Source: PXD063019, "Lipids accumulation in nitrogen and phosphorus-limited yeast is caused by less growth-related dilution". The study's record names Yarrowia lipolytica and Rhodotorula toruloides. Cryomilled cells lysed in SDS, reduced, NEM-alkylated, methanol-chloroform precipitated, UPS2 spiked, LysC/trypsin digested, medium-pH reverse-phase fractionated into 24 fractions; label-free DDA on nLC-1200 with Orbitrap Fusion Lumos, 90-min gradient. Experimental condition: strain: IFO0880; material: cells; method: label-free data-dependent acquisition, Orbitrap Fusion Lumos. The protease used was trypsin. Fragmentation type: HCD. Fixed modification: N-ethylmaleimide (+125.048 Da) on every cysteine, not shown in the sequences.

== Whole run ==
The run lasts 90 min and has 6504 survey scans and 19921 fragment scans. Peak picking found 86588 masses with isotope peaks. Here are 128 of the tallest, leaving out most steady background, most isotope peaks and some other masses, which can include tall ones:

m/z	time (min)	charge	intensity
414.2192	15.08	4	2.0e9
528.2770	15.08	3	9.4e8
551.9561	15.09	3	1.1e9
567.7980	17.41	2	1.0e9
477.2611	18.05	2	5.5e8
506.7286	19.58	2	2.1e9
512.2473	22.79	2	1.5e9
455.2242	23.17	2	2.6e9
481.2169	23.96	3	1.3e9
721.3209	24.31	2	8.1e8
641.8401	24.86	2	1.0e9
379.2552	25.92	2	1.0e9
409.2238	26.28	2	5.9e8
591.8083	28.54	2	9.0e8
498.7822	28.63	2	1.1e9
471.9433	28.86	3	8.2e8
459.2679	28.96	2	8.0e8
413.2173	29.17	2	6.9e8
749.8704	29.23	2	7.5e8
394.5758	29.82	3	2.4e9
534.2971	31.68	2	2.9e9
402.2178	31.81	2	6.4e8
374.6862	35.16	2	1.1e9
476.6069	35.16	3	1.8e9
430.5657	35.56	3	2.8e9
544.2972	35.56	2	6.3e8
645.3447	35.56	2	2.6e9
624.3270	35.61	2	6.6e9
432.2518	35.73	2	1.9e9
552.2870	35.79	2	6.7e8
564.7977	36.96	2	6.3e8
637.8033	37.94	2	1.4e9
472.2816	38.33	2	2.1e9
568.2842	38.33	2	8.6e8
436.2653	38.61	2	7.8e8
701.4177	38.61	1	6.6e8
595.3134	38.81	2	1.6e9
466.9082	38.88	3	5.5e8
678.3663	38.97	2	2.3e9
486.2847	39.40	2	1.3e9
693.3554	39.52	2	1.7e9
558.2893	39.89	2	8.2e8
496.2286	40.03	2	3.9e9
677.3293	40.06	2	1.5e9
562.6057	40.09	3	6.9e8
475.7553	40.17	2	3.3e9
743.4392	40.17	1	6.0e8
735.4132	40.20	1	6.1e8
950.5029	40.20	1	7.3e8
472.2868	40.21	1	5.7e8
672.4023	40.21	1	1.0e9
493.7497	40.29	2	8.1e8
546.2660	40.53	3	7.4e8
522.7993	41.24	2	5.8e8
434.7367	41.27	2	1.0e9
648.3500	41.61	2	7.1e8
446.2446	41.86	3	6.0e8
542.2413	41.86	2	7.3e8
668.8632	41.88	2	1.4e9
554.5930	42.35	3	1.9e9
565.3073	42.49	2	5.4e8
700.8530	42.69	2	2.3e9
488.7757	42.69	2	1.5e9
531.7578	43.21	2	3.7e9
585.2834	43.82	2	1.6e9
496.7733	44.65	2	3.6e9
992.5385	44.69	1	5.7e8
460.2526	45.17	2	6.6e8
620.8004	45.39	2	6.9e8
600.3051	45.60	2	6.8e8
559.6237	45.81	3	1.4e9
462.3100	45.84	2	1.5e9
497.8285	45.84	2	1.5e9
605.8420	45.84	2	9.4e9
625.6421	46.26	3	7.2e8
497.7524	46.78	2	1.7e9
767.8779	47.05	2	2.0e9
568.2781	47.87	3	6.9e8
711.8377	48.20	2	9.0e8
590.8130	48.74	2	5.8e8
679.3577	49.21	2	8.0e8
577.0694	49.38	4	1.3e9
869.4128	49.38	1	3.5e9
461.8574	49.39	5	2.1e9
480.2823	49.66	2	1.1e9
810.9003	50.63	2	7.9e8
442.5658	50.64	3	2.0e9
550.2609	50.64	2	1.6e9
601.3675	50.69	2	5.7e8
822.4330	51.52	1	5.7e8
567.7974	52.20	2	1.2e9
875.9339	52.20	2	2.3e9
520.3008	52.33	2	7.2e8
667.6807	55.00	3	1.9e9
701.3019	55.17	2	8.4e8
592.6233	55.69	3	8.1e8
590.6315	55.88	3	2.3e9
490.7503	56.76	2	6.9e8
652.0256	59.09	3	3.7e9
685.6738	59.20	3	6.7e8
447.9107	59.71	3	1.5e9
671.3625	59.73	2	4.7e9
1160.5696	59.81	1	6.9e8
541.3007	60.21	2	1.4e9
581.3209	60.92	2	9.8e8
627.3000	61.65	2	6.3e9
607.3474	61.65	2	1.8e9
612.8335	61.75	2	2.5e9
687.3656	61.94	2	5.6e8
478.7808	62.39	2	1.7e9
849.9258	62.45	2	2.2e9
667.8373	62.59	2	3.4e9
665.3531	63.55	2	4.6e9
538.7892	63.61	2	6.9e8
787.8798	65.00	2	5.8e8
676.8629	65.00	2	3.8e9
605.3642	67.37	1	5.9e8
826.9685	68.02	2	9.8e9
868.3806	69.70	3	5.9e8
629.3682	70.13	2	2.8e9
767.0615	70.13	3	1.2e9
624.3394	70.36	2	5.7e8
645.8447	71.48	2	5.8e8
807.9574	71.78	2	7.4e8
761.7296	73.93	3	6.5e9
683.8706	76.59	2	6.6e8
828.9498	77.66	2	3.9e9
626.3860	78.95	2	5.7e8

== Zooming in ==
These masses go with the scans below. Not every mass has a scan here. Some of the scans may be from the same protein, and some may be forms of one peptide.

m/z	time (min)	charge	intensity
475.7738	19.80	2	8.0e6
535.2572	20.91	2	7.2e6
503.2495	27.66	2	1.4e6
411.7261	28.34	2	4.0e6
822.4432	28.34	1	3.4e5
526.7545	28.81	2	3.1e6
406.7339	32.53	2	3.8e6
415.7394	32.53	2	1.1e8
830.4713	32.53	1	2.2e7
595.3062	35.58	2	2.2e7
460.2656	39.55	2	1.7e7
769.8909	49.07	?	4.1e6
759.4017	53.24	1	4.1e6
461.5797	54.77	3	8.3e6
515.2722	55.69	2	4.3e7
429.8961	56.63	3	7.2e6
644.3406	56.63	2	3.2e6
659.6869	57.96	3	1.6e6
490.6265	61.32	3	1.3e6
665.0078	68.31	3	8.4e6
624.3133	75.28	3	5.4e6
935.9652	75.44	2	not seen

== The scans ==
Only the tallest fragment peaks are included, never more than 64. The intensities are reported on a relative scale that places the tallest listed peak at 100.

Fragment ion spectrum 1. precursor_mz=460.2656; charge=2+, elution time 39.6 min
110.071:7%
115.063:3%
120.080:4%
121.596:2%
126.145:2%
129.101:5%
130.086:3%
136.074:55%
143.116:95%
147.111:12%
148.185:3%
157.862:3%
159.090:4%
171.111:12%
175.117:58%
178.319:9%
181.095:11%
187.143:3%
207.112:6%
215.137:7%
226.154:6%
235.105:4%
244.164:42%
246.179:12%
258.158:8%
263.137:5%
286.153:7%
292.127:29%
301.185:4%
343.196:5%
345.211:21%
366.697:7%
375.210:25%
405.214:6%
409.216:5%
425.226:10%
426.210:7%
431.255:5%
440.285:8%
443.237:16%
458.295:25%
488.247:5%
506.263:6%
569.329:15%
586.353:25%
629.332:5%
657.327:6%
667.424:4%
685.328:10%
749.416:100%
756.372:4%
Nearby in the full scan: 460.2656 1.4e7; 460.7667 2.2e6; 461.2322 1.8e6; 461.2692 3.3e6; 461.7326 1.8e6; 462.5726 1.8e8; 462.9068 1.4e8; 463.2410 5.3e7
Leading candidate: GIYQITPK
Confidence: 95%
Protein: BY PROTMAP: gi|472587229|gb|EMS24728.1| regulator of G protein signaling [Rhodosporidium toruloides NP11] gi|647401153|emb|CDR47189.1| RHTO0S14e00474g1_1 [Rhodosporidium toruloides] (FGENESH: predicted gene_2.520, A0A0K3CAC6)
Ions assigned:
110.071:7% [unknown]
115.063:3% [unknown]
120.080:4% [unknown]
121.596:2% [unknown]
126.145:2% [unknown]
129.101:5% [y1-18]
130.086:3% [y1-17]
136.074:55% [imm(Y)]
143.116:95% [a2]
147.111:12% [y1]
148.185:3% [unknown]
157.862:3% [unknown]
159.090:4% [unknown]
171.111:12% [b2]
175.117:58% [unknown]
178.319:9% [unknown]
181.095:11% [unknown]
187.143:3% [internal IT-28]
207.112:6% [unknown]
215.137:7% [internal IT]
226.154:6% [y2-18]
235.105:4% [unknown]
244.164:42% [y2]
246.179:12% [unknown]
258.158:8% [unknown]
263.137:5% [unknown]
286.153:7% [unknown]
292.127:29% [internal YQ]
301.185:4% [unknown]
343.196:5% [internal QIT]
345.211:21% [y3]
366.697:7% [y6-17^2+]
375.210:25% [y6^2+]
405.214:6% [internal IYQ]
409.216:5% [unknown]
425.226:10% [unknown]
426.210:7% [unknown]
431.255:5% [unknown]
440.285:8% [y4-18]
443.237:16% [unknown]
458.295:25% [y4]
488.247:5% [unknown]
506.263:6% [unknown]
569.329:15% [y5-17]
586.353:25% [y5]
629.332:5% [unknown]
657.327:6% [unknown]
667.424:4% [unknown]
685.328:10% [unknown]
749.416:100% [y6]
756.372:4% [unknown]

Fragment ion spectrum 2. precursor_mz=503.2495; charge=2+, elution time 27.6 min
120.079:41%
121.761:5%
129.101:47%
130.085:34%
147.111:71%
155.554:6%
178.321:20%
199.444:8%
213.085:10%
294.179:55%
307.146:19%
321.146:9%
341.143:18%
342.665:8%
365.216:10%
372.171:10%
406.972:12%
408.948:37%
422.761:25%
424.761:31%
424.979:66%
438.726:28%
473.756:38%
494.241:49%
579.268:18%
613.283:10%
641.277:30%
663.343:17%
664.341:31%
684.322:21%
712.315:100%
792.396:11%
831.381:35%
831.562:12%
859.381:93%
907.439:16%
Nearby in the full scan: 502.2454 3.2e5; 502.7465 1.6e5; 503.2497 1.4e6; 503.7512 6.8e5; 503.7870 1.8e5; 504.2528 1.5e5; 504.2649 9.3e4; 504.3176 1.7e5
Leading candidate: no peptide assigned

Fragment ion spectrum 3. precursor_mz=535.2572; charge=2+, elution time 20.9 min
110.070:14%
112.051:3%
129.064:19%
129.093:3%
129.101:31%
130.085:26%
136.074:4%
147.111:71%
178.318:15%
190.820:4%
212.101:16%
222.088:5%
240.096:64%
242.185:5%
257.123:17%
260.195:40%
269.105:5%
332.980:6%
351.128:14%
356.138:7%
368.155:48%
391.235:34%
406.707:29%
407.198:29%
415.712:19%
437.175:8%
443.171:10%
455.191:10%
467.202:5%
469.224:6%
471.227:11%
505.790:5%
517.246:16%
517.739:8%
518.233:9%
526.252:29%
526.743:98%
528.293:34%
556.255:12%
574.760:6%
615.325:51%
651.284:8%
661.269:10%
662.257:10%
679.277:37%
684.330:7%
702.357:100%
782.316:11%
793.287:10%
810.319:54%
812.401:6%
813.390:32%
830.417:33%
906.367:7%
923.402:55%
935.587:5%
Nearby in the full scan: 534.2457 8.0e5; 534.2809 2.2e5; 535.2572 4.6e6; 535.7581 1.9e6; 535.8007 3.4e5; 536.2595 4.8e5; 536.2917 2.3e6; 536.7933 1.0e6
Leading candidate: [Gln->pyro-Glu]-QQQSSHMLK
Confidence: 99%
Protein: BY PROTMAP: gi|472587229|gb|EMS24728.1| regulator of G protein signaling [Rhodosporidium toruloides NP11] gi|647401153|emb|CDR47189.1| RHTO0S14e00474g1_1 [Rhodosporidium toruloides] (FGENESH: predicted gene_2.520, A0A0K3CAC6)
Ions assigned:
110.070:14% [imm(H)]
112.051:3% [unknown]
129.064:19% [unknown]
129.093:3% [unknown]
129.101:31% [y1-18]
130.085:26% [y1-17]
136.074:4% [unknown]
147.111:71% [y1]
178.318:15% [unknown]
190.820:4% [unknown]
212.101:16% [a2]
222.088:5% [b2-18]
240.096:64% [b2]
242.185:5% [y2-18]
257.123:17% [internal QQ]
260.195:40% [y2]
269.105:5% [internal HM]
332.980:6% [unknown]
351.128:14% [b3-17]
356.138:7% [internal SHM]
368.155:48% [b3]
391.235:34% [y3]
406.707:29% [y7-18^2+]
407.198:29% [y7-17^2+]
415.712:19% [y7^2+]
437.175:8% [b4-18]
443.171:10% [internal SSHM]
455.191:10% [b4]
467.202:5% [unknown]
469.224:6% [internal SHML]
471.227:11% [y8-17^2+]
505.790:5% [unknown]
517.246:16% [unknown]
517.739:8% [unknown]
518.233:9% [unknown]
526.252:29% [precursor-18^2+]
526.743:98% [precursor-17^2+]
528.293:34% [y4]
556.255:12% [unknown]
574.760:6% [unknown]
615.325:51% [y5]
651.284:8% [a6]
661.269:10% [b6-18]
662.257:10% [b6-17]
679.277:37% [b6]
684.330:7% [unknown]
702.357:100% [y6]
782.316:11% [a7]
793.287:10% [b7-17]
810.319:54% [b7]
812.401:6% [y7-18]
813.390:32% [y7-17]
830.417:33% [y7]
906.367:7% [b8-17]
923.402:55% [b8]
935.587:5% [unknown]

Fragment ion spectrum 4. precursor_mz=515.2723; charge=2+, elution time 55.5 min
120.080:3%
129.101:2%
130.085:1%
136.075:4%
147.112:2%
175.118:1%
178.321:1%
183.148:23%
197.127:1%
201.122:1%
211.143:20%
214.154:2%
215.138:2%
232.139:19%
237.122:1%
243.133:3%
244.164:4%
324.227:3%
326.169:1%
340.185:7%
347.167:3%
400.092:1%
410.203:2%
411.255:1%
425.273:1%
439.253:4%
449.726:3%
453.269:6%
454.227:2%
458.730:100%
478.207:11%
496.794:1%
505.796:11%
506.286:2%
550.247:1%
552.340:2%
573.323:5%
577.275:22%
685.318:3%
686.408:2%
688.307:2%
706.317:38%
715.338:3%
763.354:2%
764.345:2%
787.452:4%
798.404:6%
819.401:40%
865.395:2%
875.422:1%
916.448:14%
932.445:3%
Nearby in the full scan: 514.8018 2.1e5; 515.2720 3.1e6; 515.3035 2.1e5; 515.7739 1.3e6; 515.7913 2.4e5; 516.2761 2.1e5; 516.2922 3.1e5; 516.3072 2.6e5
Leading candidate: LPLEVMDGR
Confidence: 99%
Protein: serine C-palmitoyltransferase (FGENESH: predicted gene_10.103, A0A0K3CLU2)
Ions assigned:
120.080:3% [unknown]
129.101:2% [unknown]
130.085:1% [unknown]
136.075:4% [unknown]
147.112:2% [unknown]
175.118:1% [y1]
178.321:1% [unknown]
183.148:23% [a2]
197.127:1% [unknown]
201.122:1% [unknown]
211.143:20% [b2]
214.154:2% [unknown]
215.138:2% [internal LE-28]
232.139:19% [y2]
237.122:1% [unknown]
243.133:3% [internal LE]
244.164:4% [unknown]
324.227:3% [b3]
326.169:1% [unknown]
340.185:7% [internal PLE]
347.167:3% [y3]
400.092:1% [unknown]
410.203:2% [y7^2+]
411.255:1% [unknown]
425.273:1% [a4]
439.253:4% [internal PLEV]
449.726:3% [y8-18^2+]
453.269:6% [b4]
454.227:2% [unknown]
458.730:100% [y8^2+]
478.207:11% [y4]
496.794:1% [unknown]
505.796:11% [unknown]
506.286:2% [unknown]
550.247:1% [unknown]
552.340:2% [b5]
573.323:5% [unknown]
577.275:22% [y5]
685.318:3% [internal PLEVMD]
686.408:2% [unknown]
688.307:2% [y6-18]
706.317:38% [y6]
715.338:3% [unknown]
763.354:2% [unknown]
764.345:2% [unknown]
787.452:4% [unknown]
798.404:6% [b7]
819.401:40% [y7]
865.395:2% [unknown]
875.422:1% [unknown]
916.448:14% [y8]
932.445:3% [unknown]

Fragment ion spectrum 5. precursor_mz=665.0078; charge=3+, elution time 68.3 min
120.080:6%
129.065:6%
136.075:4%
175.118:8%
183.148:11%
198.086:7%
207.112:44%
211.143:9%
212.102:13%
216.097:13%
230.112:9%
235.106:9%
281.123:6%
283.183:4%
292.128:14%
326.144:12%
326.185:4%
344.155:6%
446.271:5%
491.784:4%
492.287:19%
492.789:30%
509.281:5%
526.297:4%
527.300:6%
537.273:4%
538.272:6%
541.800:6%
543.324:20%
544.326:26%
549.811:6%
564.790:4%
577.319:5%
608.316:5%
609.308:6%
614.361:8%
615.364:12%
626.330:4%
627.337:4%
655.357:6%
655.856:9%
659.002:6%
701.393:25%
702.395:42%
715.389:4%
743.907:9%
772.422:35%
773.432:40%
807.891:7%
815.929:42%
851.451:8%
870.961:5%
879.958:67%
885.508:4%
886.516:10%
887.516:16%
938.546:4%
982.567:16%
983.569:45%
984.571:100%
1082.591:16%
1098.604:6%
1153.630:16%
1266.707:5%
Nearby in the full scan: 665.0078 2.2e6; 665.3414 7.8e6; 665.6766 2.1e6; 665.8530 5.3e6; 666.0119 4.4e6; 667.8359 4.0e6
Leading candidate: SFGASGGYIAGSHELISALR
Confidence: 99%
Protein: serine C-palmitoyltransferase (FGENESH: predicted gene_10.103, A0A0K3CLU2)
Ions assigned:
120.080:6% [imm(F)]
129.065:6% [unknown]
136.075:4% [imm(Y)]
175.118:8% [y1]
183.148:11% [unknown]
198.086:7% [internal GAS-18]
207.112:44% [a2]
211.143:9% [unknown]
212.102:13% [unknown]
216.097:13% [internal GAS]
230.112:9% [unknown]
235.106:9% [b2]
281.123:6% [unknown]
283.183:4% [unknown]
292.128:14% [b3]
326.144:12% [unknown]
326.185:4% [unknown]
344.155:6% [unknown]
446.271:5% [y4]
491.784:4% [unknown]
492.287:19% [unknown]
492.789:30% [unknown]
509.281:5% [unknown]
526.297:4% [unknown]
527.300:6% [unknown]
537.273:4% [unknown]
538.272:6% [unknown]
541.800:6% [y10^2+]
543.324:20% [unknown]
544.326:26% [unknown]
549.811:6% [unknown]
564.790:4% [unknown]
577.319:5% [y11^2+]
608.316:5% [unknown]
609.308:6% [unknown]
614.361:8% [unknown]
615.364:12% [unknown]
626.330:4% [unknown]
627.337:4% [unknown]
655.357:6% [unknown]
655.856:9% [unknown]
659.002:6% [precursor-18^3+]
701.393:25% [unknown]
702.395:42% [unknown]
715.389:4% [y13^2+]
743.907:9% [y14^2+]
772.422:35% [unknown]
773.432:40% [unknown]
807.891:7% [unknown]
815.929:42% [y16^2+]
851.451:8% [y17^2+]
870.961:5% [y18-18^2+]
879.958:67% [y18^2+]
885.508:4% [unknown]
886.516:10% [unknown]
887.516:16% [unknown]
938.546:4% [y8]
982.567:16% [unknown]
983.569:45% [unknown]
984.571:100% [unknown]
1082.591:16% [y10]
1098.604:6% [unknown]
1153.630:16% [y11]
1266.707:5% [y12]

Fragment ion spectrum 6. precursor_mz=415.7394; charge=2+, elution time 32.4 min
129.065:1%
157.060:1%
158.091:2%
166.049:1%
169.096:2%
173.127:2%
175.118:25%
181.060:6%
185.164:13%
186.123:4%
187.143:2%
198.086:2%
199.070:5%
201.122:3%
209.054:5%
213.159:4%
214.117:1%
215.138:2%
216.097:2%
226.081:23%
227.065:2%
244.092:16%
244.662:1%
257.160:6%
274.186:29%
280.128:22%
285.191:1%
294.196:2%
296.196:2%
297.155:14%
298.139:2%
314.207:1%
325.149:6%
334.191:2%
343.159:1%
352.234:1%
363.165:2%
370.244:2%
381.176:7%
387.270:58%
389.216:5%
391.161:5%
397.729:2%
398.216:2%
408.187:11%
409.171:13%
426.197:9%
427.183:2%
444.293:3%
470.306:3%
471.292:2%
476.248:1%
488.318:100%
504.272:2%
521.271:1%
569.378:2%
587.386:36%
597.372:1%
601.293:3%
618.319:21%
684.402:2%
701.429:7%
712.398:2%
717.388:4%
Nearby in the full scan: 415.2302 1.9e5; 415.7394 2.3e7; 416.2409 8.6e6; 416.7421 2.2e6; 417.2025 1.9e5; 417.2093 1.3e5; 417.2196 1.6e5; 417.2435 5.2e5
Leading candidate: ENVTLVR
Confidence: 99%
Protein: Alpha-aminoadipate reductase (FGENESH: predicted gene_10.165, A0A0K3CL97)
Ions assigned:
129.065:1% [unknown]
157.060:1% [unknown]
158.091:2% [y1-17]
166.049:1% [unknown]
169.096:2% [unknown]
173.127:2% [internal VT-28]
175.118:25% [y1]
181.060:6% [unknown]
185.164:13% [internal LV-28]
186.123:4% [internal NV-28]
187.143:2% [internal TL-28]
198.086:2% [unknown]
199.070:5% [unknown]
201.122:3% [internal VT]
209.054:5% [unknown]
213.159:4% [internal LV]
214.117:1% [internal NV]
215.138:2% [internal TL]
216.097:2% [a2]
226.081:23% [b2-18]
227.065:2% [b2-17]
244.092:16% [b2]
244.662:1% [y4^2+]
257.160:6% [y2-17]
274.186:29% [y2]
280.128:22% [unknown]
285.191:1% [y5-18^2+]
294.196:2% [y5^2+]
296.196:2% [internal VTL-18]
297.155:14% [unknown]
298.139:2% [unknown]
314.207:1% [internal VTL]
325.149:6% [b3-18]
334.191:2% [unknown]
343.159:1% [b3]
352.234:1% [unknown]
363.165:2% [unknown]
370.244:2% [y3-17]
381.176:7% [unknown]
387.270:58% [y3]
389.216:5% [unknown]
391.161:5% [unknown]
397.729:2% [unknown]
398.216:2% [unknown]
408.187:11% [unknown]
409.171:13% [unknown]
426.197:9% [b4-18]
427.183:2% [b4-17]
444.293:3% [unknown]
470.306:3% [y4-18]
471.292:2% [y4-17]
476.248:1% [unknown]
488.318:100% [y4]
504.272:2% [unknown]
521.271:1% [unknown]
569.378:2% [y5-18]
587.386:36% [y5]
597.372:1% [unknown]
601.293:3% [unknown]
618.319:21% [unknown]
684.402:2% [y6-17]
701.429:7% [y6]
712.398:2% [unknown]
717.388:4% [unknown]

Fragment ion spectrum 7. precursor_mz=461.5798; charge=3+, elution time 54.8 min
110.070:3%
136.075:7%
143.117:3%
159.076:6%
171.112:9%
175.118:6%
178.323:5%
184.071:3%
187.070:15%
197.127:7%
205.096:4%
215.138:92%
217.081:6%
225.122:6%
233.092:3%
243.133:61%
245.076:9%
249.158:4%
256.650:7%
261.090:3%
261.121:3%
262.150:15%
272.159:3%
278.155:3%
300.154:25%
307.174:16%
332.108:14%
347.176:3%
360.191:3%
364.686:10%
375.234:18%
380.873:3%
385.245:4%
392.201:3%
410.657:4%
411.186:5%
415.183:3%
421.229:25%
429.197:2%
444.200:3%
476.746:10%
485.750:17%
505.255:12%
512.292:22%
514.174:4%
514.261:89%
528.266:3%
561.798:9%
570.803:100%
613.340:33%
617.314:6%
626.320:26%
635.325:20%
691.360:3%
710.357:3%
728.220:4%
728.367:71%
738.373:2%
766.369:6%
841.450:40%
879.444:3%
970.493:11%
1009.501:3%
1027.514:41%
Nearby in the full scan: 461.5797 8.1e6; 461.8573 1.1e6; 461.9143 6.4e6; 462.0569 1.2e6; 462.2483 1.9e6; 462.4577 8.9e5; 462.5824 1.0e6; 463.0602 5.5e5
Leading candidate: IELGEIDTHLSR
Confidence: 99%
Protein: Alpha-aminoadipate reductase (FGENESH: predicted gene_10.165, A0A0K3CL97)
Ions assigned:
110.070:3% [imm(H)]
136.075:7% [unknown]
143.117:3% [internal LG-28]
159.076:6% [internal GE-28]
171.112:9% [internal LG]
175.118:6% [y1]
178.323:5% [unknown]
184.071:3% [unknown]
187.070:15% [internal GE]
197.127:7% [unknown]
205.096:4% [unknown]
215.138:92% [a2]
217.081:6% [internal DT]
225.122:6% [b2-18]
233.092:3% [unknown]
243.133:61% [b2]
245.076:9% [unknown]
249.158:4% [unknown]
256.650:7% [y4^2+]
261.090:3% [unknown]
261.121:3% [unknown]
262.150:15% [y2]
272.159:3% [unknown]
278.155:3% [unknown]
300.154:25% [internal ELG]
307.174:16% [y5^2+]
332.108:14% [unknown]
347.176:3% [unknown]
360.191:3% [unknown]
364.686:10% [y6^2+]
375.234:18% [y3]
380.873:3% [y10^3+]
385.245:4% [unknown]
392.201:3% [unknown]
410.657:4% [unknown]
411.186:5% [unknown]
415.183:3% [internal GEID]
421.229:25% [y7^2+]
429.197:2% [internal ELGE]
444.200:3% [unknown]
476.746:10% [y8-18^2+]
485.750:17% [y8^2+]
505.255:12% [y9-18^2+]
512.292:22% [y4]
514.174:4% [unknown]
514.261:89% [y9^2+]
528.266:3% [unknown]
561.798:9% [y10-18^2+]
570.803:100% [y10^2+]
613.340:33% [y5]
617.314:6% [unknown]
626.320:26% [y11-18^2+]
635.325:20% [y11^2+]
691.360:3% [unknown]
710.357:3% [y6-18]
728.220:4% [unknown]
728.367:71% [y6]
738.373:2% [unknown]
766.369:6% [unknown]
841.450:40% [y7]
879.444:3% [unknown]
970.493:11% [y8]
1009.501:3% [y9-18]
1027.514:41% [y9]

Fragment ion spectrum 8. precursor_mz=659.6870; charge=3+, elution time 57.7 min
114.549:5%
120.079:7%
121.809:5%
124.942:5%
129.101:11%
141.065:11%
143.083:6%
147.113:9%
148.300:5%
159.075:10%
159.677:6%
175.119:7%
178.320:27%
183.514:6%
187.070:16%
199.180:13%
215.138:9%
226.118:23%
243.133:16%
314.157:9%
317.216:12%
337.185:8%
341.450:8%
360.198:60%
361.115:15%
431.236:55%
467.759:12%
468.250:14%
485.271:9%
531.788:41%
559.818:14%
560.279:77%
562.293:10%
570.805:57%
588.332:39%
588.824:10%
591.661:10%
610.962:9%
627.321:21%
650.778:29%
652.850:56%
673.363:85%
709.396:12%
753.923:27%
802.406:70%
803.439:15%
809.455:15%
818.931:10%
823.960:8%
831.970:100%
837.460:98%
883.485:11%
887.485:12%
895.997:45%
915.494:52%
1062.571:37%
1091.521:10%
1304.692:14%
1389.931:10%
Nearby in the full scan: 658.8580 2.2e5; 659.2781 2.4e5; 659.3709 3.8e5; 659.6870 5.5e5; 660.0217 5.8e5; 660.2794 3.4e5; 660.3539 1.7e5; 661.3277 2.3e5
Leading candidate: GEQGVRPLPQLELQ[Deamidated]AGGAR
Confidence: 99%
Protein: Alpha-aminoadipate reductase (FGENESH: predicted gene_10.165, A0A0K3CL97)
Ions assigned:
114.549:5% [unknown]
120.079:7% [unknown]
121.809:5% [unknown]
124.942:5% [unknown]
129.101:11% [unknown]
141.065:11% [unknown]
143.083:6% [unknown]
147.113:9% [unknown]
148.300:5% [unknown]
159.075:10% [a2]
159.677:6% [unknown]
175.119:7% [y1]
178.320:27% [unknown]
183.514:6% [unknown]
187.070:16% [b2]
199.180:13% [unknown]
215.138:9% [internal LE-28]
226.118:23% [internal PQ]
243.133:16% [internal LE]
314.157:9% [unknown]
317.216:12% [unknown]
337.185:8% [y7^2+]
341.450:8% [unknown]
360.198:60% [y4]
361.115:15% [unknown]
431.236:55% [y5]
467.759:12% [b9^2+]
468.250:14% [unknown]
485.271:9% [unknown]
531.788:41% [b10^2+]
559.818:14% [unknown]
560.279:77% [y6]
562.293:10% [y11-17^2+]
570.805:57% [y11^2+]
588.332:39% [b11^2+]
588.824:10% [unknown]
591.661:10% [unknown]
610.962:9% [unknown]
627.321:21% [b6]
650.778:29% [unknown]
652.850:56% [b12^2+]
673.363:85% [y7]
709.396:12% [b13^2+]
753.923:27% [y14^2+]
802.406:70% [y8]
803.439:15% [unknown]
809.455:15% [unknown]
818.931:10% [unknown]
823.960:8% [unknown]
831.970:100% [y16^2+]
837.460:98% [b8]
883.485:11% [unknown]
887.485:12% [y17-17^2+]
895.997:45% [y17^2+]
915.494:52% [y9]
1062.571:37% [b10]
1091.521:10% [unknown]
1304.692:14% [b12]
1389.931:10% [unknown]

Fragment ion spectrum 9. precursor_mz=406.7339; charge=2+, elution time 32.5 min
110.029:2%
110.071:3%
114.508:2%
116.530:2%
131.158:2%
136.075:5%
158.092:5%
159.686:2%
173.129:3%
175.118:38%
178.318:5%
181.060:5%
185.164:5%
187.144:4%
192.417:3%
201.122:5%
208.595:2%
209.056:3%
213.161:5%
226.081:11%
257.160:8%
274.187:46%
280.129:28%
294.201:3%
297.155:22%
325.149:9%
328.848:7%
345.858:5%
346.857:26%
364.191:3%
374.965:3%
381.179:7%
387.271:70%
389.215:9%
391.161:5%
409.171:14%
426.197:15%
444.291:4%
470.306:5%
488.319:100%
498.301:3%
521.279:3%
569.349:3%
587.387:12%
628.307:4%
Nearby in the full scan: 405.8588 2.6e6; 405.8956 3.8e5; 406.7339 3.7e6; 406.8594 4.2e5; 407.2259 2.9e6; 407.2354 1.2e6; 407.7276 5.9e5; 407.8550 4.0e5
Against scan 6, this peptide measures about 18.01 Da lighter. Recurring here: that scan's y1, y2, y3, y4 and y5. Moved by the same mass: that scan's b2 to 226.081, b3 to 325.149.
Leading candidate: [Glu->pyro-Glu]-ENVTLVR
Confidence: 75%
Protein: Alpha-aminoadipate reductase (FGENESH: predicted gene_10.165, A0A0K3CL97), if the peptide is right
Ions assigned:
110.029:2% [unknown]
110.071:3% [unknown]
114.508:2% [unknown]
116.530:2% [unknown]
131.158:2% [unknown]
136.075:5% [unknown]
158.092:5% [y1-17]
159.686:2% [unknown]
173.129:3% [internal VT-28]
175.118:38% [y1]
178.318:5% [unknown]
181.060:5% [unknown]
185.164:5% [internal LV-28]
187.144:4% [unknown]
192.417:3% [unknown]
201.122:5% [internal VT]
208.595:2% [unknown]
209.056:3% [b2-17]
213.161:5% [internal LV]
226.081:11% [b2]
257.160:8% [y2-17]
274.187:46% [y2]
280.129:28% [unknown]
294.201:3% [unknown]
297.155:22% [a3]
325.149:9% [b3]
328.848:7% [unknown]
345.858:5% [unknown]
346.857:26% [unknown]
364.191:3% [unknown]
374.965:3% [unknown]
381.179:7% [unknown]
387.271:70% [y3]
389.215:9% [unknown]
391.161:5% [unknown]
409.171:14% [b4-17]
426.197:15% [b4]
444.291:4% [unknown]
470.306:5% [y4-18]
488.319:100% [y4]
498.301:3% [unknown]
521.279:3% [unknown]
569.349:3% [unknown]
587.387:12% [y5]
628.307:4% [unknown]

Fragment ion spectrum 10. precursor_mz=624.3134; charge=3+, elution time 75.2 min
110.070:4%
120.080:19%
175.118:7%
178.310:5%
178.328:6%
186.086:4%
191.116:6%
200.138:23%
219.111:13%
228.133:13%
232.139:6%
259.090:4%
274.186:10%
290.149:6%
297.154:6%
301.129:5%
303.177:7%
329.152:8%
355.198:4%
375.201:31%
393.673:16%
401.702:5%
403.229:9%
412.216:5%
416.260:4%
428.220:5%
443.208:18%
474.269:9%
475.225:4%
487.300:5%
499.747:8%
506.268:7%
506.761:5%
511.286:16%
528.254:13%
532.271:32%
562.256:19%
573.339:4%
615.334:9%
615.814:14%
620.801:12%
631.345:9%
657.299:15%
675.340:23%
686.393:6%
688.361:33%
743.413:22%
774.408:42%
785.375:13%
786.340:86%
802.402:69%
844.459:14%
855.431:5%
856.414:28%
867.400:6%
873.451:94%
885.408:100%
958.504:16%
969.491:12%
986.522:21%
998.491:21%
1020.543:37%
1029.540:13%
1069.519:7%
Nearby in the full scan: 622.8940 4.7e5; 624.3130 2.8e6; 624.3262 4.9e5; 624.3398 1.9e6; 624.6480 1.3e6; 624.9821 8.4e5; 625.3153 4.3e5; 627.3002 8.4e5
Leading candidate: HYNIEEVIANGVEEVR
Confidence: 99%
Protein: serine C-palmitoyltransferase (FGENESH: predicted gene_10.103, A0A0K3CLU2)
Ions assigned:
110.070:4% [imm(H)]
120.080:19% [unknown]
175.118:7% [y1]
178.310:5% [unknown]
178.328:6% [unknown]
186.086:4% [internal AN]
191.116:6% [unknown]
200.138:23% [internal NI-28]
219.111:13% [unknown]
228.133:13% [internal NI]
232.139:6% [unknown]
259.090:4% [internal EE]
274.186:10% [y2]
290.149:6% [unknown]
297.154:6% [unknown]
301.129:5% [b2]
303.177:7% [unknown]
329.152:8% [b5^2+]
355.198:4% [unknown]
375.201:31% [unknown]
393.673:16% [b6^2+]
401.702:5% [y7^2+]
403.229:9% [y3]
412.216:5% [unknown]
416.260:4% [unknown]
428.220:5% [y8-18^2+]
443.208:18% [b7^2+]
474.269:9% [unknown]
475.225:4% [unknown]
487.300:5% [unknown]
499.747:8% [b8^2+]
506.268:7% [unknown]
506.761:5% [unknown]
511.286:16% [unknown]
528.254:13% [b4]
532.271:32% [y4]
562.256:19% [unknown]
573.339:4% [unknown]
615.334:9% [unknown]
615.814:14% [unknown]
620.801:12% [b11^2+]
631.345:9% [y5]
657.299:15% [b5]
675.340:23% [unknown]
686.393:6% [unknown]
688.361:33% [y6]
743.413:22% [unknown]
774.408:42% [unknown]
785.375:13% [y7-17]
786.340:86% [b6]
802.402:69% [y7]
844.459:14% [unknown]
855.431:5% [y8-18]
856.414:28% [y8-17]
867.400:6% [b7-18]
873.451:94% [unknown]
885.408:100% [b7]
958.504:16% [unknown]
969.491:12% [y9-17]
986.522:21% [y9]
998.491:21% [b8]
1020.543:37% [unknown]
1029.540:13% [unknown]
1069.519:7% [b9]

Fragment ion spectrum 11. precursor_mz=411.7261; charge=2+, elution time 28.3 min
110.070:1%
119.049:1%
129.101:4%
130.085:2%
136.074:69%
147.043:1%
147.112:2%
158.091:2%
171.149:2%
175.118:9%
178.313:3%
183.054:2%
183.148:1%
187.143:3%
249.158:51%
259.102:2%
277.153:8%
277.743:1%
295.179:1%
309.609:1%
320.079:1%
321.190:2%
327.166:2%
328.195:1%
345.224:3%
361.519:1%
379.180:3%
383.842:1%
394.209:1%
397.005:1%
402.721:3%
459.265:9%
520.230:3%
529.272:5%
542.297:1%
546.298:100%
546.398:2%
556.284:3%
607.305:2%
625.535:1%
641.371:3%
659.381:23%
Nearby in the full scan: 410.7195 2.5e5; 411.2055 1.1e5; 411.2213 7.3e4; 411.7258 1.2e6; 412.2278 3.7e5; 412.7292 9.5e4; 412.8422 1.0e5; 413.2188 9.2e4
Leading candidate: YLSNGLR
Confidence: 85%
Protein: serine C-palmitoyltransferase (FGENESH: predicted gene_10.103, A0A0K3CLU2)
Ions assigned:
110.070:1% [unknown]
119.049:1% [unknown]
129.101:4% [unknown]
130.085:2% [unknown]
136.074:69% [imm(Y)]
147.043:1% [unknown]
147.112:2% [unknown]
158.091:2% [y1-17]
171.149:2% [unknown]
175.118:9% [y1]
178.313:3% [unknown]
183.054:2% [unknown]
183.148:1% [unknown]
187.143:3% [unknown]
249.158:51% [a2]
259.102:2% [internal SNG]
277.153:8% [b2]
277.743:1% [unknown]
295.179:1% [unknown]
309.609:1% [unknown]
320.079:1% [unknown]
321.190:2% [y6-18^2+]
327.166:2% [unknown]
328.195:1% [y3-17]
345.224:3% [y3]
361.519:1% [unknown]
379.180:3% [unknown]
383.842:1% [unknown]
394.209:1% [unknown]
397.005:1% [unknown]
402.721:3% [precursor-18^2+]
459.265:9% [y4]
520.230:3% [unknown]
529.272:5% [y5-17]
542.297:1% [unknown]
546.298:100% [y5]
546.398:2% [unknown]
556.284:3% [unknown]
607.305:2% [unknown]
625.535:1% [unknown]
641.371:3% [y6-18]
659.381:23% [y6]

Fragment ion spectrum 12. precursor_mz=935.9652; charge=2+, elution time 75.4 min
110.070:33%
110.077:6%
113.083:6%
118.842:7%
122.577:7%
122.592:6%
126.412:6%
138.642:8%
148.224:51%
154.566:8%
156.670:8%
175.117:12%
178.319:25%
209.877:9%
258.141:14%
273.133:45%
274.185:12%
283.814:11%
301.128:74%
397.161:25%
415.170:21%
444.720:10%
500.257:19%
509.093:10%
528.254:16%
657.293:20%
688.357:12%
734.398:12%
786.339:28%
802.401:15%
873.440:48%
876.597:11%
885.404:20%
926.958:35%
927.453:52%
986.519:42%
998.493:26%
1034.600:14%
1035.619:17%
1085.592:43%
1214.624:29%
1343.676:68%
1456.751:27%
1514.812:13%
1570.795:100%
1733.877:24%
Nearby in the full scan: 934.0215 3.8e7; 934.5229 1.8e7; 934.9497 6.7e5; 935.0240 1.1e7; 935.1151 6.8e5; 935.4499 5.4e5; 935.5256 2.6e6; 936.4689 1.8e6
Same neutral mass as scan 10, at another charge and at about the same time. The peaks in common include that scan's b6, b7, b8, y1, y2, y6, y7 and y9.
Leading candidate: HYNIEEVIANGVEEVR
Confidence: 99%
Protein: serine C-palmitoyltransferase (FGENESH: predicted gene_10.103, A0A0K3CLU2)
Ions assigned:
110.070:33% [imm(H)]
110.077:6% [unknown]
113.083:6% [unknown]
118.842:7% [unknown]
122.577:7% [unknown]
122.592:6% [unknown]
126.412:6% [unknown]
138.642:8% [unknown]
148.224:51% [unknown]
154.566:8% [unknown]
156.670:8% [unknown]
175.117:12% [y1]
178.319:25% [unknown]
209.877:9% [unknown]
258.141:14% [unknown]
273.133:45% [a2]
274.185:12% [y2]
283.814:11% [unknown]
301.128:74% [b2]
397.161:25% [b3-18]
415.170:21% [b3]
444.720:10% [unknown]
500.257:19% [a4]
509.093:10% [unknown]
528.254:16% [b4]
657.293:20% [b5]
688.357:12% [y6]
734.398:12% [unknown]
786.339:28% [b6]
802.401:15% [y7]
873.440:48% [y8]
876.597:11% [unknown]
885.404:20% [b7]
926.958:35% [precursor-18^2+]
927.453:52% [precursor-17^2+]
986.519:42% [y9]
998.493:26% [b8]
1034.600:14% [unknown]
1035.619:17% [unknown]
1085.592:43% [y10]
1214.624:29% [y11]
1343.676:68% [y12]
1456.751:27% [y13]
1514.812:13% [unknown]
1570.795:100% [y14]
1733.877:24% [y15]

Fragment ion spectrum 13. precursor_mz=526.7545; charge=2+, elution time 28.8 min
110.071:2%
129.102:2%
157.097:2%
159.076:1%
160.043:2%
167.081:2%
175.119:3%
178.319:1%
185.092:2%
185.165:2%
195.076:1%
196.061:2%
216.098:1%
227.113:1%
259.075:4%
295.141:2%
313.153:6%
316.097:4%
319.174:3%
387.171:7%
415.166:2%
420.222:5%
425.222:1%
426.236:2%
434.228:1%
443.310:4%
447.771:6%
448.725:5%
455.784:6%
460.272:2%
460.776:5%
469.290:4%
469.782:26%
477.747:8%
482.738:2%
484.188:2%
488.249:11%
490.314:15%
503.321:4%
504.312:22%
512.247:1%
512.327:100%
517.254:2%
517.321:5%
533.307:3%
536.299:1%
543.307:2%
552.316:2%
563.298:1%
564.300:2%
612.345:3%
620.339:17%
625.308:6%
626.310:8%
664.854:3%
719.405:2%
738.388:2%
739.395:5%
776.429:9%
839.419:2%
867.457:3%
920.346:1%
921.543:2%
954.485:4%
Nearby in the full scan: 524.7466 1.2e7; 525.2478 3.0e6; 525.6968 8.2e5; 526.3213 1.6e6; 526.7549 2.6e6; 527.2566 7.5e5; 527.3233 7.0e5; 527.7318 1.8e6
Leading candidate: EM[Oxidation]GVSLTGSR
Confidence: 90%
Protein: serine C-palmitoyltransferase (FGENESH: predicted gene_10.103, A0A0K3CLU2)
Ions assigned:
110.071:2% [unknown]
129.102:2% [unknown]
157.097:2% [unknown]
159.076:1% [unknown]
160.043:2% [unknown]
167.081:2% [unknown]
175.119:3% [y1]
178.319:1% [unknown]
185.092:2% [unknown]
185.165:2% [unknown]
195.076:1% [unknown]
196.061:2% [unknown]
216.098:1% [unknown]
227.113:1% [unknown]
259.075:4% [b2-18]
295.141:2% [unknown]
313.153:6% [unknown]
316.097:4% [b3-18]
319.174:3% [y3]
387.171:7% [unknown]
415.166:2% [b4-18]
420.222:5% [y4]
425.222:1% [unknown]
426.236:2% [unknown]
434.228:1% [unknown]
443.310:4% [unknown]
447.771:6% [unknown]
448.725:5% [unknown]
455.784:6% [unknown]
460.272:2% [unknown]
460.776:5% [unknown]
469.290:4% [unknown]
469.782:26% [unknown]
477.747:8% [unknown]
482.738:2% [unknown]
484.188:2% [unknown]
488.249:11% [unknown]
490.314:15% [unknown]
503.321:4% [unknown]
504.312:22% [unknown]
512.247:1% [unknown]
512.327:100% [unknown]
517.254:2% [unknown]
517.321:5% [unknown]
533.307:3% [y5]
536.299:1% [unknown]
543.307:2% [unknown]
552.316:2% [unknown]
563.298:1% [unknown]
564.300:2% [unknown]
612.345:3% [unknown]
620.339:17% [y6]
625.308:6% [unknown]
626.310:8% [unknown]
664.854:3% [unknown]
719.405:2% [y7]
738.388:2% [unknown]
739.395:5% [unknown]
776.429:9% [y8]
839.419:2% [unknown]
867.457:3% [unknown]
920.346:1% [unknown]
921.543:2% [unknown]
954.485:4% [unknown]

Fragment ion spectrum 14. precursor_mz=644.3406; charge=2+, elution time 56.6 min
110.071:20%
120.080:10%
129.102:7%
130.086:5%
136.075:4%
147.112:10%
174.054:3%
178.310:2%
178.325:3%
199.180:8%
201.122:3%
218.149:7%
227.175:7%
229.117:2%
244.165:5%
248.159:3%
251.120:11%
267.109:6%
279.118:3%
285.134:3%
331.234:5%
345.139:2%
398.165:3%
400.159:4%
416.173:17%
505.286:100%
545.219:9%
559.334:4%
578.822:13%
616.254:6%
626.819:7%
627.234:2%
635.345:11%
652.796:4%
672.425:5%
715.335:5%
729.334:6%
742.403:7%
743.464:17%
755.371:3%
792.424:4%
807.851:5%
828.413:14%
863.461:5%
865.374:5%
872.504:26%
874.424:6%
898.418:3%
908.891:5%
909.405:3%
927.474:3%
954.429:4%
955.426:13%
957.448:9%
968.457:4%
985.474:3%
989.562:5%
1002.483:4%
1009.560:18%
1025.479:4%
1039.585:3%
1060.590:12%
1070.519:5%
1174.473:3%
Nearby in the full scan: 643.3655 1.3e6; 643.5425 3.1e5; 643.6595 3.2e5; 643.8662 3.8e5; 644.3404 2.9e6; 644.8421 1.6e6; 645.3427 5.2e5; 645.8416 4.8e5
Leading candidate: MFHEALVELAK
Confidence: 99%
Protein: Acyl-coenzyme A oxidase (Rt10032_c10g4072, A0A511KJG0)
Ions assigned:
110.071:20% [imm(H)]
120.080:10% [imm(F)]
129.102:7% [y1-18]
130.086:5% [y1-17]
136.075:4% [unknown]
147.112:10% [y1]
174.054:3% [unknown]
178.310:2% [unknown]
178.325:3% [unknown]
199.180:8% [unknown]
201.122:3% [y2-17]
218.149:7% [y2]
227.175:7% [unknown]
229.117:2% [internal VE]
244.165:5% [unknown]
248.159:3% [unknown]
251.120:11% [a2]
267.109:6% [internal HE]
279.118:3% [b2]
285.134:3% [internal FH]
331.234:5% [y3]
345.139:2% [unknown]
398.165:3% [b3-18]
400.159:4% [unknown]
416.173:17% [b3]
505.286:100% [y9^2+]
545.219:9% [b4]
559.334:4% [unknown]
578.822:13% [y10^2+]
616.254:6% [b5]
626.819:7% [unknown]
627.234:2% [unknown]
635.345:11% [precursor-18^2+]
652.796:4% [unknown]
672.425:5% [y6]
715.335:5% [unknown]
729.334:6% [b6]
742.403:7% [unknown]
743.464:17% [y7]
755.371:3% [unknown]
792.424:4% [unknown]
807.851:5% [unknown]
828.413:14% [b7]
863.461:5% [unknown]
865.374:5% [unknown]
872.504:26% [y8]
874.424:6% [unknown]
898.418:3% [unknown]
908.891:5% [unknown]
909.405:3% [unknown]
927.474:3% [unknown]
954.429:4% [unknown]
955.426:13% [unknown]
957.448:9% [b8]
968.457:4% [unknown]
985.474:3% [unknown]
989.562:5% [unknown]
1002.483:4% [unknown]
1009.560:18% [y9]
1025.479:4% [unknown]
1039.585:3% [unknown]
1060.590:12% [unknown]
1070.519:5% [b9]
1174.473:3% [unknown]

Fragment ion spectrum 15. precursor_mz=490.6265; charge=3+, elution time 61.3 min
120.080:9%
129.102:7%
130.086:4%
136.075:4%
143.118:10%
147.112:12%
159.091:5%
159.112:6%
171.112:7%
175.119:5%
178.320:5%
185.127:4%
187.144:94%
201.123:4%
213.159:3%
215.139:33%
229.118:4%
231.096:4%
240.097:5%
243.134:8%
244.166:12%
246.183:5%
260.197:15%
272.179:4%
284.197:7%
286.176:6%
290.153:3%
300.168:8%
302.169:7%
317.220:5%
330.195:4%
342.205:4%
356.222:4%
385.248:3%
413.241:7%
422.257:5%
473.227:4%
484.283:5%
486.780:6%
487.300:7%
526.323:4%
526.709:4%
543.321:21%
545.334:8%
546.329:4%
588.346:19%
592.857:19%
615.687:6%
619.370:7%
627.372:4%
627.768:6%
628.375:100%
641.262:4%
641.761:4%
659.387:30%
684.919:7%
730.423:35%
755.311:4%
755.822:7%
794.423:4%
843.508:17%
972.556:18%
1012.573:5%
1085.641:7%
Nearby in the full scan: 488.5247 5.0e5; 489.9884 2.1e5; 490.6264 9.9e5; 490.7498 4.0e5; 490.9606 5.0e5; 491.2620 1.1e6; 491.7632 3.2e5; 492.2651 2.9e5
Leading candidate: TLAVIELAATSRPK
Confidence: 99%
Protein: Alpha-aminoadipate reductase (FGENESH: predicted gene_10.165, A0A0K3CL97)
Ions assigned:
120.080:9% [unknown]
129.102:7% [y1-18]
130.086:4% [y1-17]
136.075:4% [unknown]
143.118:10% [internal AV-28]
147.112:12% [y1]
159.091:5% [unknown]
159.112:6% [unknown]
171.112:7% [internal AV]
175.119:5% [unknown]
178.320:5% [unknown]
185.127:4% [internal LA]
187.144:94% [a2]
201.123:4% [unknown]
213.159:3% [internal VI]
215.139:33% [b2]
229.118:4% [unknown]
231.096:4% [unknown]
240.097:5% [unknown]
243.134:8% [internal IE]
244.166:12% [y2]
246.183:5% [unknown]
260.197:15% [unknown]
272.179:4% [unknown]
284.197:7% [internal LAV]
286.176:6% [b3]
290.153:3% [unknown]
300.168:8% [unknown]
302.169:7% [unknown]
317.220:5% [unknown]
330.195:4% [y6^2+]
342.205:4% [internal VIE]
356.222:4% [internal IEL]
385.248:3% [b4]
413.241:7% [internal AVIE]
422.257:5% [y8^2+]
473.227:4% [unknown]
484.283:5% [unknown]
486.780:6% [y9^2+]
487.300:7% [y4]
526.323:4% [unknown]
526.709:4% [unknown]
543.321:21% [y10^2+]
545.334:8% [unknown]
546.329:4% [unknown]
588.346:19% [y5]
592.857:19% [y11^2+]
615.687:6% [unknown]
619.370:7% [y12-18^2+]
627.372:4% [b6]
627.768:6% [unknown]
628.375:100% [y12^2+]
641.262:4% [unknown]
641.761:4% [unknown]
659.387:30% [y6]
684.919:7% [y13^2+]
730.423:35% [y7]
755.311:4% [unknown]
755.822:7% [unknown]
794.423:4% [unknown]
843.508:17% [y8]
972.556:18% [y9]
1012.573:5% [unknown]
1085.641:7% [y10]

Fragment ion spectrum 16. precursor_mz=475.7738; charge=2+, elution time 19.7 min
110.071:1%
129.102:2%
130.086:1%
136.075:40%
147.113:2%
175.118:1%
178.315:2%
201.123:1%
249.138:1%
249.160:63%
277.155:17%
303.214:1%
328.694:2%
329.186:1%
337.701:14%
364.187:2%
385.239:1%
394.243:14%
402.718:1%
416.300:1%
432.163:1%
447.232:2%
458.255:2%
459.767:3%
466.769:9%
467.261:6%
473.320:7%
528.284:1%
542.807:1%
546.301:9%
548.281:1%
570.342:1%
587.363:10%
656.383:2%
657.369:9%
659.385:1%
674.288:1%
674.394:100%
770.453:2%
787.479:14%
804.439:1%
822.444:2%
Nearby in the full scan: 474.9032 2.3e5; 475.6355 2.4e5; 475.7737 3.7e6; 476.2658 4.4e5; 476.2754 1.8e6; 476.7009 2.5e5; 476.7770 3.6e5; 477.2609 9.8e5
Relative to scan 11, this peptide measures about 128.10 Da heavier. Shared peaks include that scan's b2. Shifted by that mass: that scan's y1 to 303.214 (y2 here), y3 to 473.320 (y4 here), y4 to 587.363 (y5 here), y5 to 674.394 (y6 here), y6 to 787.479 (y7 here).
Leading candidate: YLSNGLRK
Confidence: 99%
Protein: serine C-palmitoyltransferase (FGENESH: predicted gene_10.103, A0A0K3CLU2)
Ions assigned:
110.071:1% [unknown]
129.102:2% [y1-18]
130.086:1% [y1-17]
136.075:40% [imm(Y)]
147.113:2% [y1]
175.118:1% [unknown]
178.315:2% [unknown]
201.123:1% [internal LS]
249.138:1% [unknown]
249.160:63% [a2]
277.155:17% [b2]
303.214:1% [y2]
328.694:2% [y6-18^2+]
329.186:1% [y6-17^2+]
337.701:14% [y6^2+]
364.187:2% [b3]
385.239:1% [y7-18^2+]
394.243:14% [y7^2+]
402.718:1% [b7^2+]
416.300:1% [y3]
432.163:1% [unknown]
447.232:2% [unknown]
458.255:2% [unknown]
459.767:3% [unknown]
466.769:9% [precursor-18^2+]
467.261:6% [precursor-17^2+]
473.320:7% [y4]
528.284:1% [unknown]
542.807:1% [unknown]
546.301:9% [unknown]
548.281:1% [unknown]
570.342:1% [y5-17]
587.363:10% [y5]
656.383:2% [y6-18]
657.369:9% [y6-17]
659.385:1% [unknown]
674.288:1% [unknown]
674.394:100% [y6]
770.453:2% [y7-17]
787.479:14% [y7]
804.439:1% [b7]
822.444:2% [unknown]

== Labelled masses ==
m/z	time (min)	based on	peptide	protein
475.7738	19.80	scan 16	YLSNGLRK	serine C-palmitoyltransferase (A0A0K3CLU2)
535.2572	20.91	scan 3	[Gln->pyro-Glu]-QQQSSHMLK	BY PROTMAP: gi|472587229|gb|EMS24728.1| regulator of G protein signaling [Rhodosporidium toruloides NP11] gi|647401153|emb|CDR47189.1| RHTO0S14e00474g1_1 [Rhodosporidium toruloides] (A0A0K3CAC6)
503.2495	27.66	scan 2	unlabelled	-
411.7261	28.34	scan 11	YLSNGLR	serine C-palmitoyltransferase (A0A0K3CLU2)
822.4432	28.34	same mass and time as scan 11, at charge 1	YLSNGLR	serine C-palmitoyltransferase (A0A0K3CLU2)
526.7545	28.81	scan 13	EM[Oxidation]GVSLTGSR	serine C-palmitoyltransferase (A0A0K3CLU2)
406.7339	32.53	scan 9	[Glu->pyro-Glu]-ENVTLVR (uncertain)	Alpha-aminoadipate reductase (A0A0K3CL97), if the peptide is right
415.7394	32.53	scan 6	ENVTLVR	Alpha-aminoadipate reductase (A0A0K3CL97)
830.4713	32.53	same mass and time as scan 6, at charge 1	ENVTLVR	Alpha-aminoadipate reductase (A0A0K3CL97)
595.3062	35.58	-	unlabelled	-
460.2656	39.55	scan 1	GIYQITPK	BY PROTMAP: gi|472587229|gb|EMS24728.1| regulator of G protein signaling [Rhodosporidium toruloides NP11] gi|647401153|emb|CDR47189.1| RHTO0S14e00474g1_1 [Rhodosporidium toruloides] (A0A0K3CAC6)
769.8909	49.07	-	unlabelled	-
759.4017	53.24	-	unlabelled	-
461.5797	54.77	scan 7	IELGEIDTHLSR	Alpha-aminoadipate reductase (A0A0K3CL97)
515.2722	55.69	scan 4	LPLEVMDGR	serine C-palmitoyltransferase (A0A0K3CLU2)
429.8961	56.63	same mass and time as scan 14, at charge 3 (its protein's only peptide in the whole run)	MFHEALVELAK	Acyl-coenzyme A oxidase (A0A511KJG0) (rests on one peptide)
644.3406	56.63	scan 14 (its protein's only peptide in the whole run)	MFHEALVELAK	Acyl-coenzyme A oxidase (A0A511KJG0) (rests on one peptide)
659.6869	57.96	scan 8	GEQGVRPLPQLELQ[Deamidated]AGGAR	Alpha-aminoadipate reductase (A0A0K3CL97)
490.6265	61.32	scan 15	TLAVIELAATSRPK	Alpha-aminoadipate reductase (A0A0K3CL97)
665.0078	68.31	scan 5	SFGASGGYIAGSHELISALR	serine C-palmitoyltransferase (A0A0K3CLU2)
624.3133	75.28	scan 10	HYNIEEVIANGVEEVR	serine C-palmitoyltransferase (A0A0K3CLU2)
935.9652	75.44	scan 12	HYNIEEVIANGVEEVR	serine C-palmitoyltransferase (A0A0K3CLU2)

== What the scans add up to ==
- Scans 1 and 3: 2 peptides of BY PROTMAP: gi|472587229|gb|EMS24728.1| regulator of G protein signaling [Rhodosporidium toruloides NP11] gi|647401153|emb|CDR47189.1| RHTO0S14e00474g1_1 [Rhodosporidium toruloides] (FGENESH: predicted gene_2.520, A0A0K3CAC6). These scans cover residues 14-22 and 134-141 of its 724 residues.
- Scans 4, 5, 10, 11, 12, 13 and 16: 6 peptides of serine C-palmitoyltransferase (FGENESH: predicted gene_10.103, A0A0K3CLU2). These scans cover residues 368-377, 550-569, 611-619, 634-641 and 716-731 of its 747 residues.
- Scans 6, 7, 8 and 15: 4 peptides of Alpha-aminoadipate reductase (FGENESH: predicted gene_10.165, A0A0K3CL97). These scans cover residues 817-828, 834-840, 1211-1224 and 1476-1494 of its 1504 residues. Scan 9 may belong here too.